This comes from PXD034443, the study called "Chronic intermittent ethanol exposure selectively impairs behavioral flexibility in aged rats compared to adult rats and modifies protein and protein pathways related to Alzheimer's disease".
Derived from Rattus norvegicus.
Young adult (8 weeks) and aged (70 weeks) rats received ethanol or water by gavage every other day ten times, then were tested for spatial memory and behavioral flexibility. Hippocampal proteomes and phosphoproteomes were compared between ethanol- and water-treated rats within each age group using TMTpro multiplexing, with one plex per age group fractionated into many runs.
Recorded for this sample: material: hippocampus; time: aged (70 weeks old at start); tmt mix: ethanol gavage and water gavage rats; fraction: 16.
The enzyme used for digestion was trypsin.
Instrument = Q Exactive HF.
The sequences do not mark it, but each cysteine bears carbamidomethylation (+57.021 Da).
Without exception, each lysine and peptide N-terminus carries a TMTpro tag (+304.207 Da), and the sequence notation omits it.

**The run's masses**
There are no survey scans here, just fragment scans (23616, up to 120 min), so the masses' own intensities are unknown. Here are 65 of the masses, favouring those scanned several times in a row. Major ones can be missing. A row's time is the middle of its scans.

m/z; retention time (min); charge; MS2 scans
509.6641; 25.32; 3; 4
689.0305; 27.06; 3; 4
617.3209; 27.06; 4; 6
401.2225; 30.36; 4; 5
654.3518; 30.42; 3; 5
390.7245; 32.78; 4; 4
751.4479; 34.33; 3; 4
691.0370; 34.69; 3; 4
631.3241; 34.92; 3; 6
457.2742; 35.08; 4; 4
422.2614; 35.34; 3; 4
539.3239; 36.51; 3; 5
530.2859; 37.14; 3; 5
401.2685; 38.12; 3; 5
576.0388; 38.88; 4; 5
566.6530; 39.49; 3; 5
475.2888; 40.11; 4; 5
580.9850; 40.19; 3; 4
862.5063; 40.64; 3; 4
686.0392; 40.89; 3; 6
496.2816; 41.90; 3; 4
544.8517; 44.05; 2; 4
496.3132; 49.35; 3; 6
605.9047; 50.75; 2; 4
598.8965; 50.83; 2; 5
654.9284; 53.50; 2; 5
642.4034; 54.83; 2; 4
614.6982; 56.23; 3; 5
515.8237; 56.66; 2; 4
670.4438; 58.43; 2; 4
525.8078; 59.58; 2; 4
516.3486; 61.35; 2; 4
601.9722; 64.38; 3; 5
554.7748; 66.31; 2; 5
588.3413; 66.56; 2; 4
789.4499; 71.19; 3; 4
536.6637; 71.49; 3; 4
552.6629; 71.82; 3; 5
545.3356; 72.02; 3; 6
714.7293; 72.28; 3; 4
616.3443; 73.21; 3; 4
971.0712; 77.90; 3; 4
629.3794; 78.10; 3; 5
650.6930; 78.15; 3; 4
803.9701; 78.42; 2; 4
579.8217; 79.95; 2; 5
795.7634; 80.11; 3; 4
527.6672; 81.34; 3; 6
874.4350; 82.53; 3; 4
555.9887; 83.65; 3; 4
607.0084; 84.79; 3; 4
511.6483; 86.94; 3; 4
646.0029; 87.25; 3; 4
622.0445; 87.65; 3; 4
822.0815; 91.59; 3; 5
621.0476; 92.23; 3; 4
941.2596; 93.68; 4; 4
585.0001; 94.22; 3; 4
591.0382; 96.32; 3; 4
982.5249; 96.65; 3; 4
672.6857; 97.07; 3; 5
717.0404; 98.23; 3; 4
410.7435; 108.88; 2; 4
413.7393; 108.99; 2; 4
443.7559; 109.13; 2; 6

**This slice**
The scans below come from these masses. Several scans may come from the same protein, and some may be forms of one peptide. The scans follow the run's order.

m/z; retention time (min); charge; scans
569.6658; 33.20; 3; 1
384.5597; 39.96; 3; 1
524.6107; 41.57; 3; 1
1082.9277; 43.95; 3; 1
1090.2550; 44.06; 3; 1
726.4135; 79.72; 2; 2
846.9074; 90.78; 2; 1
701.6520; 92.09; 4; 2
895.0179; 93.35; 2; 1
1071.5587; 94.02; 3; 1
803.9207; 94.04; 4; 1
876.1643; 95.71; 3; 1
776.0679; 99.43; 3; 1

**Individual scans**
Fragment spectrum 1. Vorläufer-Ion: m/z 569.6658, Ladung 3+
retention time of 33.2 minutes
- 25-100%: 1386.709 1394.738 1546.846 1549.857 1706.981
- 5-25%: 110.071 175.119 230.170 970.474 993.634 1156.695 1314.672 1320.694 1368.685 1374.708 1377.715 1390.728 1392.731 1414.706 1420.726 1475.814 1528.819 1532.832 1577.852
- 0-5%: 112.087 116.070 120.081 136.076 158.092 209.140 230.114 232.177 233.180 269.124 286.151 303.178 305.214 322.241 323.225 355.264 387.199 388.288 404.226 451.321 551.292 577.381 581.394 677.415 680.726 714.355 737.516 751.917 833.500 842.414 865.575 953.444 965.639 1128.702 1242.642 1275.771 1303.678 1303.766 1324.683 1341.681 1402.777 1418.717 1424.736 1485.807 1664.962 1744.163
Peak labels: Imm-R-NH3 (112.09), Imm-F (120.08), Imm-Y (136.08), y(1)-NH3 (158.09), y(1) (175.12), y(2)-NH3 (286.15), y(2) (303.18), whole tag (305.21), y(3)-NH3 (387.20), y(3) (404.23), y(4) (551.29), y(5) (714.36), b(1) (737.52), y(6) (842.41), b(2) (865.58), y(7)-NH3 (953.44), a(3) (965.64), y(7) (970.47), b(3) (993.63), a(4) (1128.70), b(4) (1156.70), a(5) (1275.77), b(5) (1303.77), precursor (1706.98)
Suggested sequence: KQQYFTQR (0.90)
From: Ubiquitin-protein ligase E3C (Ube3c, D3ZHB7)

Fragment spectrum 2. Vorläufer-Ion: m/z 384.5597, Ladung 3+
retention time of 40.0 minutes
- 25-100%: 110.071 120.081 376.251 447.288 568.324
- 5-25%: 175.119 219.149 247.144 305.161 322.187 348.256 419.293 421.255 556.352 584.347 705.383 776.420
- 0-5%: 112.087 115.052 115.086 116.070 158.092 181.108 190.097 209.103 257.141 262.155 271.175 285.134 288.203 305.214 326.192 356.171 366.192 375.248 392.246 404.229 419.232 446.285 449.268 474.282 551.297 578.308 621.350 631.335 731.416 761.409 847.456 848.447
Peak labels: Imm-H (110.07), Imm-R-NH3 (112.09), Imm-F (120.08), y(1)-NH3 (158.09), y(1) (175.12), int AH-CO (181.11), int AH (209.10), int FV-CO (219.15), int FV (247.14), int HF-CO (257.14), int HF (285.13), y(2)-NH3 (305.16), whole tag (305.21), y(2) (322.19), a(1) (348.26), int AHF (356.17), b(1) (376.25), y(3)-NH3 (404.23), a(2) (419.29), y(3) (421.26), b(2) (447.29), y(4)-NH3 (551.30), a(3) (556.35), y(4) (568.32), b(3) (584.35), y(5) (705.38), b(4) (731.42), y(6) (776.42)
Suggested sequence: AAHFVFR (0.99)
From: Neural cell adhesion molecule 1 (Ncam1, P13596)

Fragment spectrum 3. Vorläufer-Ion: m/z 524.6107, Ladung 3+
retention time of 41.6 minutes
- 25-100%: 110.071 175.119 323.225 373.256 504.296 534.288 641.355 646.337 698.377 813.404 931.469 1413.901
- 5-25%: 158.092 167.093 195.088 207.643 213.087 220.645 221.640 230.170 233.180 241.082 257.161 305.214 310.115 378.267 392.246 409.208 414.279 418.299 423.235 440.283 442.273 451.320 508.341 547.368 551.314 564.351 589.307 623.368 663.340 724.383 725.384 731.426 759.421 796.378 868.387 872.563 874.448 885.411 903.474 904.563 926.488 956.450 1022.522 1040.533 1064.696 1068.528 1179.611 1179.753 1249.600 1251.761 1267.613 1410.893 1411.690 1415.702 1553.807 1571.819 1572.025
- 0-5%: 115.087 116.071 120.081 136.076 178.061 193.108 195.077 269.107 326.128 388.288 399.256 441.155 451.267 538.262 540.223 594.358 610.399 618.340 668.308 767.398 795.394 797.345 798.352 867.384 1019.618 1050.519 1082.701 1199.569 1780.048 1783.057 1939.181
Peak labels: Imm-H (110.07), y(1)-NH3 (158.09), int GH-CO (167.09), y(1) (175.12), int GH (195.09), y(2)-NH3 (257.16), int HM (269.11), whole tag (305.21), int DGH (310.12), int GHM (326.13), y(3) (373.26), int DGHM (441.16), y(4) (504.30), a(3) (618.34), y(5) (641.36), b(3) (646.34), y(6) (698.38), a(4) (731.43), b(4) (759.42), y(7)-H2O (795.39), y(7)-NH3 (796.38), y(7) (813.40), b(5) (874.45), a(6) (903.47), y(8) (926.49), b(6) (931.47), a(7) (1040.53), b(7)-H2O (1050.52), b(7) (1068.53), b(8) (1199.57), precursor (1571.82)
Suggested sequence: Q(-17.03)ETLDGHMVVR (0.70); or other (0.30)
From: Neural cell adhesion molecule 1 (Ncam1, P13596), if the peptide is right

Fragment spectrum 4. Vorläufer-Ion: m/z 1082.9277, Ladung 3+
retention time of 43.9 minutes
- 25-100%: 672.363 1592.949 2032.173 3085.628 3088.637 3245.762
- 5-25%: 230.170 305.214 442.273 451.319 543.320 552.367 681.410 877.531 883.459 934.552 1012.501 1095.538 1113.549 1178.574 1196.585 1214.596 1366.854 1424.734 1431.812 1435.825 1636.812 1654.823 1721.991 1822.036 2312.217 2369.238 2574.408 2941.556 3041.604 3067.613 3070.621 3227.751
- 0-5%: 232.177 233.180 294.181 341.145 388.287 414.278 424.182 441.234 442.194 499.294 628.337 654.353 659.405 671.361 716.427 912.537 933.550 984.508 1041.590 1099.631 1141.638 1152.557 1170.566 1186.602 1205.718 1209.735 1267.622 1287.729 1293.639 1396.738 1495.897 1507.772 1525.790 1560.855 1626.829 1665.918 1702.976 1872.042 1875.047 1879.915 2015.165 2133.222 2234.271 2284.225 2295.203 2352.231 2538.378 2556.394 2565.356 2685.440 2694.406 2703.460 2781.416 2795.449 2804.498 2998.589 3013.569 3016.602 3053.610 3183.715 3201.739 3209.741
Peak labels: whole tag (305.21), int EPN (341.15), a(1) (414.28), int PLTE (441.23), int TEPN (442.19), b(1) (442.27), y(1) (451.32), b(2) (543.32), y(2) (552.37), b(3)-H2O (654.35), int PEK (659.41), b(3) (672.36), y(3) (681.41), int PEKG (716.43), y(5) (877.53), b(5) (883.46), y(6) (934.55), a(6) (984.51), b(6) (1012.50), b(7)-H2O (1095.54), b(7) (1113.55), a(8) (1186.60), b(8)-H2O (1196.59), b(8) (1214.60), b(9)-H2O (1293.64), y(7) (1366.85), a(10) (1396.74), b(10) (1424.73), y(8) (1495.90), b(11)-H2O (1507.77), b(11) (1525.79), y(9) (1592.95), a(12) (1626.83), b(12)-H2O (1636.81), b(12) (1654.82), y(10) (1721.99), y(13)-H2O (2015.17), b(15)-H2O (2295.20), b(16)-H2O (2352.23)
Suggested sequence: HTEPNETTPLTEPEKGPVETK (0.99)
From: Neural cell adhesion molecule 1 (Ncam1, P13596)

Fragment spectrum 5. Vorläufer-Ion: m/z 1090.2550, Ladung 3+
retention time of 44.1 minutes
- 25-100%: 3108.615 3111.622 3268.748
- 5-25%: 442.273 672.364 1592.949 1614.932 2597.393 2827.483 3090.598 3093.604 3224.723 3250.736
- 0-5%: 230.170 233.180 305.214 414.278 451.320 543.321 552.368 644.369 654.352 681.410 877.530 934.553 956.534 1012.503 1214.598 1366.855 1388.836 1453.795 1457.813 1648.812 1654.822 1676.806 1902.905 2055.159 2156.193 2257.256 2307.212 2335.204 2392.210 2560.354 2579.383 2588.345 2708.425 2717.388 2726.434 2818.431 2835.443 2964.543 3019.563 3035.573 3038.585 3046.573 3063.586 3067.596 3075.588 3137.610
Compared with scan 4, this peptide measures about 21.98 Da heavier. Recurring here: scan 4's b(8), y(1), y(2), y(3), y(5), y(6), y(7) and y(9). Moved by the same mass: that scan's b(12) to 1676.81.
Peak labels: whole tag (305.21), a(1) (414.28), b(1) (442.27), y(1) (451.32), b(2) (543.32), y(2) (552.37), a(3) (644.37), b(3)-H2O (654.35), b(3) (672.36), y(3) (681.41), y(5) (877.53), y(6) (934.55), b(6) (1012.50), b(8) (1214.60), y(7) (1366.86), y(9) (1592.95), a(12) (1648.81), b(12) (1676.81), b(14) (1902.91), y(13) (2055.16), y(14) (2156.19), y(15) (2257.26), a(15) (2307.21), b(15) (2335.20), b(16) (2392.21), a(18) (2560.35), y(18)-H2O (2579.38), b(18) (2588.35), y(18) (2597.39), y(19)-H2O (2708.43), b(19) (2717.39), y(19) (2726.43), b(20) (2818.43), y(20) (2827.48), precursor (3268.75)
Suggested sequence: HTEPNETTPLTEPEKGPVETK + a sodium ion in place of a proton (+21.982 Da) (site open) (0.90)
From: Neural cell adhesion molecule 1 (Ncam1, P13596)

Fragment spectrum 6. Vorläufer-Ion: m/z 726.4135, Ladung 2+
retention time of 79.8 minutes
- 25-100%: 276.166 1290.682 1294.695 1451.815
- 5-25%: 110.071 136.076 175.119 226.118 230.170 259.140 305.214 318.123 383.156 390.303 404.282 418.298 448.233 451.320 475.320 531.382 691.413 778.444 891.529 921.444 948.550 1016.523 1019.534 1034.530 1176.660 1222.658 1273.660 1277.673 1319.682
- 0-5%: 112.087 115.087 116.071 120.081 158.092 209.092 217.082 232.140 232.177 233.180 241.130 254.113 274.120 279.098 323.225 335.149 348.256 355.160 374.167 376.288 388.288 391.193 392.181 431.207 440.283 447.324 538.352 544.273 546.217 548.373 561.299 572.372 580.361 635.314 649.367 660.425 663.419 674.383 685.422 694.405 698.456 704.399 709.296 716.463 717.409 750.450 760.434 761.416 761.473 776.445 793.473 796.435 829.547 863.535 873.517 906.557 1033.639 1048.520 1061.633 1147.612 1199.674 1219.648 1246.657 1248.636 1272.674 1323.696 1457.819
Peak labels: Imm-R-NH3 (112.09), y(1)-NH3 (158.09), y(1) (175.12), y(2)-NH3 (259.14), y(2) (276.17), whole tag (305.21), y(3)-NH3 (374.17), a(1) (390.30), y(3) (391.19), b(1) (418.30), b(2) (531.38), y(5)-NH3 (544.27), y(5) (561.30), a(3) (663.42), y(6) (674.38), b(3) (691.41), precursor-H2O^2 (717.41), a(4) (750.45), b(4)-H2O (760.43), y(7) (761.42), b(4) (778.44), a(5) (863.54), b(5)-H2O (873.52), b(5) (891.53), y(8) (921.44), b(6) (948.55), y(9)-H2O (1016.52), a(7) (1033.64), y(9) (1034.53), b(7) (1061.63), b(8) (1176.66), precursor (1451.82)
Suggested sequence: LLCSLGIDTR (0.99)
From: Aftiphilin (Aftph, A0A8I5ZX25)

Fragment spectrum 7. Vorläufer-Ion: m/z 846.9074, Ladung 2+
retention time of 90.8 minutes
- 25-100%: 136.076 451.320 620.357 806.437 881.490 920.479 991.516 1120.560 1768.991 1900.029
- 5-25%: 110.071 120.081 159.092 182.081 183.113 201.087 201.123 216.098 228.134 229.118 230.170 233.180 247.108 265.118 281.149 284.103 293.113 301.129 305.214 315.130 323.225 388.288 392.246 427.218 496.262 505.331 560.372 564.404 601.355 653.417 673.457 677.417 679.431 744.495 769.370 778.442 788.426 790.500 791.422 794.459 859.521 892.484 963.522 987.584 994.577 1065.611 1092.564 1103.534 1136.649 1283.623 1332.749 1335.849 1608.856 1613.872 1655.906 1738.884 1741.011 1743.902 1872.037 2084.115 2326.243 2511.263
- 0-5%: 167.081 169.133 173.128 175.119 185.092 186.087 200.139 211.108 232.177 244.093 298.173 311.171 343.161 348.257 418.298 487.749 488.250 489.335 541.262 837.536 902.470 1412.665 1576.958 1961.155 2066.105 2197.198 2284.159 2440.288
Peak labels: Imm-Y (136.08), Imm-W (159.09), y(1) (182.08), y(2) (281.15), whole tag (305.21), int NAE (315.13), b(1) (392.25), b(2) (505.33), b(3) (620.36), a(4) (778.44), b(4)-H2O (788.43), b(4) (806.44), a(5) (892.48), b(5)-H2O (902.47), b(5) (920.48), a(6) (963.52), b(6) (991.52), a(7) (1092.56), b(7)-NH3 (1103.53), b(7) (1120.56), b(8) (1283.62), b(9) (1412.67)
Suggested sequence: SLDWNAEYEVY (0.99)
From: Neural cell adhesion molecule 1 (Ncam1, P13596)

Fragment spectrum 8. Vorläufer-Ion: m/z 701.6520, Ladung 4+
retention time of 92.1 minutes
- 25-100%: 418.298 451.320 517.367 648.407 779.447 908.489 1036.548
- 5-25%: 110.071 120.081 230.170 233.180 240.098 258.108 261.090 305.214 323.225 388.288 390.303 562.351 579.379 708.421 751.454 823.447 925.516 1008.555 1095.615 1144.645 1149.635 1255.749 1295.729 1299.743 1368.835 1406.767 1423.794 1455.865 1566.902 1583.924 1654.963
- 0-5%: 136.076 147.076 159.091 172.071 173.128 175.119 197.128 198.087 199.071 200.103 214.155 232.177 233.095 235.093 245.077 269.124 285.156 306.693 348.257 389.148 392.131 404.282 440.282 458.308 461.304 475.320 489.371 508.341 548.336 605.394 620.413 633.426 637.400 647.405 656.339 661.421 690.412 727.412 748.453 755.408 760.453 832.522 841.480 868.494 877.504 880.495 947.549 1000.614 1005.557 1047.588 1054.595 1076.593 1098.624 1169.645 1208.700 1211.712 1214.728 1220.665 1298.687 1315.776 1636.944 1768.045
Peak labels: int AQ (200.10), int ME-CO (233.10), int EQ-H2O (240.10), int DE (245.08), int EQ (258.11), int ME (261.09), whole tag (305.21), int MEQ (389.15), a(1) (390.30), int MME (392.13), b(1) (418.30), y(1) (451.32), a(2) (489.37), b(2) (517.37), int KD (548.34), y(2)-NH3 (562.35), y(2) (579.38), a(3) (620.41), int SLK (633.43), b(3) (648.41), int LKD (661.42), y(3)-H2O (690.41), y(3) (708.42), int SLKD (748.45), a(4) (751.45), b(4) (779.45), y(4) (823.45), a(5) (880.50), b(5) (908.49), a(6) (1008.56), b(6) (1036.55), b(7) (1149.64), b(8) (1220.67), y(5) (1255.75), y(6) (1368.84), y(7) (1455.87), y(8)-NH3 (1566.90), y(8) (1583.92), y(9)-H2O (1636.94), y(9) (1654.96), y(10) (1768.05)
Suggested sequence: LVMMEQIAQSLKDEQK (0.99)
From: Conserved oligomeric Golgi complex subunit 3 (Cog3, A0ABK0LEZ8)

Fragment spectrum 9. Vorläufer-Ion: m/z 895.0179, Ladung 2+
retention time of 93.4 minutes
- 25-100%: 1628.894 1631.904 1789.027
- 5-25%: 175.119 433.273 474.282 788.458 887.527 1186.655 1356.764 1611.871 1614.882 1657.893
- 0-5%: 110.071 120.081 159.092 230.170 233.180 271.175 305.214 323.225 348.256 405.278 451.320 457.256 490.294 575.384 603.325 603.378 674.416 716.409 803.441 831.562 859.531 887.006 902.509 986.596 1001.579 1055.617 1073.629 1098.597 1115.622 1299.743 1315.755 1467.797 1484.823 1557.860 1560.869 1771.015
Peak labels: Imm-W (159.09), y(1) (175.12), y(2)-NH3 (271.18), whole tag (305.21), a(1) (405.28), b(1) (433.27), y(3)-NH3 (457.26), y(3) (474.28), b(2) (490.29), a(3) (575.38), y(4) (603.33), b(3) (603.38), b(4) (674.42), y(5) (716.41), b(5) (788.46), y(6) (803.44), a(6) (859.53), b(6) (887.53), y(7) (902.51), b(7) (986.60), y(8) (1001.58), b(8)-H2O (1055.62), b(8) (1073.63), y(9)-NH3 (1098.60), y(9) (1115.62), y(10) (1186.66), y(11) (1299.74), b(10) (1315.76), y(12) (1356.76), precursor (1789.03)
Suggested sequence: QGLANVVSLEWLR (0.99)
From: Ubiquitin-protein ligase E3C (Ube3c, D3ZHB7)

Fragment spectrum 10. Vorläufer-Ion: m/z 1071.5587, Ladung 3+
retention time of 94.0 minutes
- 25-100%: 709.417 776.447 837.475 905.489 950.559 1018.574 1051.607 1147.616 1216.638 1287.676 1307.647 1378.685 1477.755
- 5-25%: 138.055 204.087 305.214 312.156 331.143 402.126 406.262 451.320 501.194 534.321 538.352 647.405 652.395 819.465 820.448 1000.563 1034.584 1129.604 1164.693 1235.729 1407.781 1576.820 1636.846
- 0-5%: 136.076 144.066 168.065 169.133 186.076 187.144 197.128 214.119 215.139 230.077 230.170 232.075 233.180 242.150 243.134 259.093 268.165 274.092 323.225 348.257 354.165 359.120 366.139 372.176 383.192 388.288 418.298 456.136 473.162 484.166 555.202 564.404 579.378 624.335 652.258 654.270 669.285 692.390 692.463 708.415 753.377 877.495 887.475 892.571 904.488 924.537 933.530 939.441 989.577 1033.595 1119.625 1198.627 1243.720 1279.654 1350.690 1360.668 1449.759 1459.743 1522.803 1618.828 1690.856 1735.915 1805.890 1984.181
Peak labels: int LT-CO (187.14), int LT-H2O (197.13), int VN (214.12), int LT (215.14), int ND (230.08), int CA (232.08), int QL (242.15), int LE (243.13), int EE (259.09), whole tag (305.21), int CAV (331.14), int LEE-H2O (354.17), int DGDA (359.12), int LEE (372.18), int NDGD (402.13), b(1) (406.26), y(1) (451.32), b(2) (534.32), y(2) (538.35), b(3) (647.41), y(3) (652.40), y(4)-NH3 (692.39), y(4) (709.42), b(4) (776.45), y(5)-H2O (819.47), y(5)-NH3 (820.45), y(5) (837.48), a(5) (877.50), b(5)-H2O (887.48), b(5) (905.49), y(6)-NH3 (933.53), y(6) (950.56), b(6)-H2O (1000.56), b(6) (1018.57), y(7)-H2O (1033.60), y(7)-NH3 (1034.58), y(7) (1051.61), a(7) (1119.63), b(7)-H2O (1129.60), b(7) (1147.62), y(8) (1164.69), y(9) (1235.73), a(8) (1279.65), b(8) (1307.65), a(9) (1350.69), b(9)-H2O (1360.67), b(9) (1378.69), y(11) (1407.78), a(10) (1449.76), b(10)-H2O (1459.74), b(10) (1477.76), y(12) (1522.80), b(11) (1576.82), y(13)-H2O (1618.83), y(13) (1636.85), b(12) (1690.86), y(14) (1735.92), b(13) (1805.89)
Suggested sequence: TQLEELECAVVNDGDALTIQGNSK (0.99)
From: Aftiphilin (Aftph, A0A8I5ZX25)

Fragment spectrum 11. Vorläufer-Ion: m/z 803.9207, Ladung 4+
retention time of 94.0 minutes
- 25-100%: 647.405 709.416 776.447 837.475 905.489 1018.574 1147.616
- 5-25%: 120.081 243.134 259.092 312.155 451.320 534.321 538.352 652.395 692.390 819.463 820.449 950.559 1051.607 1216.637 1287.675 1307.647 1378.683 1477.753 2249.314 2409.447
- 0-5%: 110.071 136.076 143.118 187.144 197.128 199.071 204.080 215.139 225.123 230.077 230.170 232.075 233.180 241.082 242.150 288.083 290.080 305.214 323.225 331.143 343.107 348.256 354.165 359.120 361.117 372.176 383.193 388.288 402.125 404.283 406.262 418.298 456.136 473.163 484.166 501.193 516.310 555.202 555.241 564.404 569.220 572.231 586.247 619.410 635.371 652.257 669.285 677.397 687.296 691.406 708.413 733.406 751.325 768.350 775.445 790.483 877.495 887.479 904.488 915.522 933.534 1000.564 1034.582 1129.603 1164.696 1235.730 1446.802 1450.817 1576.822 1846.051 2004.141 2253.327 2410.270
The same neutral mass as scan 10, in a different charge state and at about the same time. The peaks in common include scan 10's y(2), y(3), y(4), y(5), y(6), y(7), y(8) and y(9).
Peak labels: int LT-CO (187.14), int LT-H2O (197.13), int CA-CO (204.08), int LT (215.14), int LE-H2O (225.12), int ND (230.08), int CA (232.08), int EE-H2O (241.08), int QL (242.15), int LE (243.13), int EE (259.09), int DGD (288.08), int EC (290.08), whole tag (305.21), int CAV (331.14), int ECA-H2O (343.11), int LEE-H2O (354.17), int DGDA (359.12), int ECA (361.12), int LEE (372.18), int NDGD (402.13), b(1) (406.26), y(1) (451.32), b(2)-H2O (516.31), b(2) (534.32), y(2) (538.35), a(3) (619.41), y(3)-NH3 (635.37), b(3) (647.41), y(3) (652.40), y(4)-H2O (691.41), y(4)-NH3 (692.39), y(4) (709.42), b(4) (776.45), y(5)-H2O (819.46), y(5)-NH3 (820.45), y(5) (837.48), a(5) (877.50), b(5)-H2O (887.48), b(5) (905.49), y(6)-NH3 (933.53), y(6) (950.56), b(6)-H2O (1000.56), b(6) (1018.57), y(7)-NH3 (1034.58), y(7) (1051.61), b(7)-H2O (1129.60), b(7) (1147.62), y(8) (1164.70), y(9) (1235.73), b(8) (1307.65), b(9) (1378.68), b(10) (1477.75), b(11) (1576.82)
Suggested sequence: TQLEELECAVVNDGDALTIQGNSK (0.99)
From: Aftiphilin (Aftph, A0A8I5ZX25)

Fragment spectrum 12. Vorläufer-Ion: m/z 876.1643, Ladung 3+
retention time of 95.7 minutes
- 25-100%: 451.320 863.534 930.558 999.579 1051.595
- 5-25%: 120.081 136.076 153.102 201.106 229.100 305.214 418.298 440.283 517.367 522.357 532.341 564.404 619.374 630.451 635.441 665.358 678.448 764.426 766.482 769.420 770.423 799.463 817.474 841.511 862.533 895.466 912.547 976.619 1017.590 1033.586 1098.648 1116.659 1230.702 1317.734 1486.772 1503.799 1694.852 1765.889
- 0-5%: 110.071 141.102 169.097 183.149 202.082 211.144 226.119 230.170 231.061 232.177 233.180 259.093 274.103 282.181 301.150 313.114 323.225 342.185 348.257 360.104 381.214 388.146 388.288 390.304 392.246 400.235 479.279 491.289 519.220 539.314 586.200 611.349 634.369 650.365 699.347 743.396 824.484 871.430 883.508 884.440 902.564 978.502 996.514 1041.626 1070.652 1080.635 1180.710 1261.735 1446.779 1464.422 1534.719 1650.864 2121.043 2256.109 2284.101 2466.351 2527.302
Peak labels: Imm-F (120.08), int IP-CO (183.15), int PM-CO (201.11), int NS (202.08), int IP (211.14), int PM (229.10), int SEG (274.10), int SVN (301.15), whole tag (305.21), int IPM (342.19), int NSEG (388.15), a(1) (390.30), b(1) (418.30), y(1) (451.32), y(2) (522.36), b(2) (532.34), b(3) (619.37), y(3) (635.44), y(4) (766.48), b(5)-H2O (799.46), b(5) (817.47), y(5) (863.53), a(6) (902.56), b(6)-H2O (912.55), b(6) (930.56), y(6) (976.62), b(7)-H2O (999.58), b(7) (1017.59), b(8)-H2O (1098.65), b(8) (1116.66), y(8) (1180.71), b(9) (1230.70), b(10) (1317.73), b(11) (1446.78), b(12)-NH3 (1486.77), b(12) (1503.80), b(13) (1650.86)
Suggested sequence: LNSPTLSVNSEGFIPMLAK (0.99)
From: Conserved oligomeric Golgi complex subunit 3 (Cog3, A0ABK0LEZ8)

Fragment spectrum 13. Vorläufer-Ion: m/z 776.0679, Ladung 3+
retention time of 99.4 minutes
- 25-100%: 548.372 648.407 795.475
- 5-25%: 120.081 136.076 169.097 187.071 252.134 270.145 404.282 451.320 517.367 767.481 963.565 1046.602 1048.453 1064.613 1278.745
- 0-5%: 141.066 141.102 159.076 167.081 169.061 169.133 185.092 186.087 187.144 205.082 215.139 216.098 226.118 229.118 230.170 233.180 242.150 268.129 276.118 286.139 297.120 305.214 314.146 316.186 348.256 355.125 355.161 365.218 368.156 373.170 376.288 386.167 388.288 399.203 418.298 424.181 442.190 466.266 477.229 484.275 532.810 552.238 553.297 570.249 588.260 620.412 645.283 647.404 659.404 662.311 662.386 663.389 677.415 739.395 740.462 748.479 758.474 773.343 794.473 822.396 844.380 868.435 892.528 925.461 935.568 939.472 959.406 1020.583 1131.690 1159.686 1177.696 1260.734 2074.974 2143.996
Peak labels: Imm-F (120.08), int PA-CO (141.10), int PS-H2O (167.08), int PA (169.10), int PS (185.09), int QG (186.09), y(2)-H2O (187.07), int TL-CO (187.14), y(2) (205.08), int TL (215.14), int SQ (216.10), int PAT-H2O (252.13), int TPS-H2O (268.13), int PAT (270.15), y(3) (276.12), int TPS (286.14), whole tag (305.21), int QGQ (314.15), int TLT (316.19), int PSTS (373.17), a(1) (376.29), y(4)-H2O (386.17), b(1) (404.28), int PATLT (484.28), b(2) (517.37), int PSTSSQ (588.26), a(3) (620.41), b(3) (648.41), a(4) (767.48), b(4) (795.48), b(5) (892.53), a(6) (935.57), b(6) (963.57), b(7)-H2O (1046.60), y(11) (1048.45), b(7) (1064.61), b(8)-H2O (1159.69), b(8) (1177.70), b(9)-H2O (1260.73), b(9) (1278.75)
Suggested sequence: VLMFPATLTPSTSSQGQADA (0.99)
From: Aftiphilin (Aftph, A0A8I5ZX25)

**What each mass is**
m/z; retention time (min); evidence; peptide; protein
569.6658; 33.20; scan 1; KQQYFTQR; Ube3c
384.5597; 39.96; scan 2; AAHFVFR; Ncam1
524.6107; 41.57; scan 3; Q(-17.03)ETLDGHMVVR (uncertain); Ncam1, if the peptide is right
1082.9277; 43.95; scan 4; HTEPNETTPLTEPEKGPVETK; Ncam1
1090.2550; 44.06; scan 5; HTEPNETTPLTEPEKGPVETK + a sodium ion in place of a proton (+21.982 Da) (site open); Ncam1
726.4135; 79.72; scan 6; LLCSLGIDTR; Aftph
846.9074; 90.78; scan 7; SLDWNAEYEVY; Ncam1
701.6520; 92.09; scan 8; LVMMEQIAQSLKDEQK; Cog3
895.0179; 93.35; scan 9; QGLANVVSLEWLR; Ube3c
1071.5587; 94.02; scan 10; TQLEELECAVVNDGDALTIQGNSK; Aftph
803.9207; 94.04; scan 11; TQLEELECAVVNDGDALTIQGNSK; Aftph
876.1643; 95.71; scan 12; LNSPTLSVNSEGFIPMLAK; Cog3
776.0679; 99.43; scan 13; VLMFPATLTPSTSSQGQADA; Aftph

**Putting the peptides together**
- Scans 1 and 9: 2 peptides of Ubiquitin-protein ligase E3C (Ube3c, D3ZHB7). These scans cover residues 63-70 and 941-953 of its 1083 residues.
- Scans 2, 4, 5 and 7: 3 peptides of Neural cell adhesion molecule 1 (Ncam1, P13596). These scans cover residues 673-683, 695-701 and 806-826 of its 858 residues. Scan 3 may belong here too.
- Scans 6, 10, 11 and 13: 3 peptides of Aftiphilin (Aftph, A0A8I5ZX25). These scans cover residues 244-267, 724-733 and 943-962 of its 962 residues.
- Scans 8 and 12: 2 peptides of Conserved oligomeric Golgi complex subunit 3 (Cog3, A0ABK0LEZ8). These scans cover residues 276-294 and 558-573 of its 887 residues.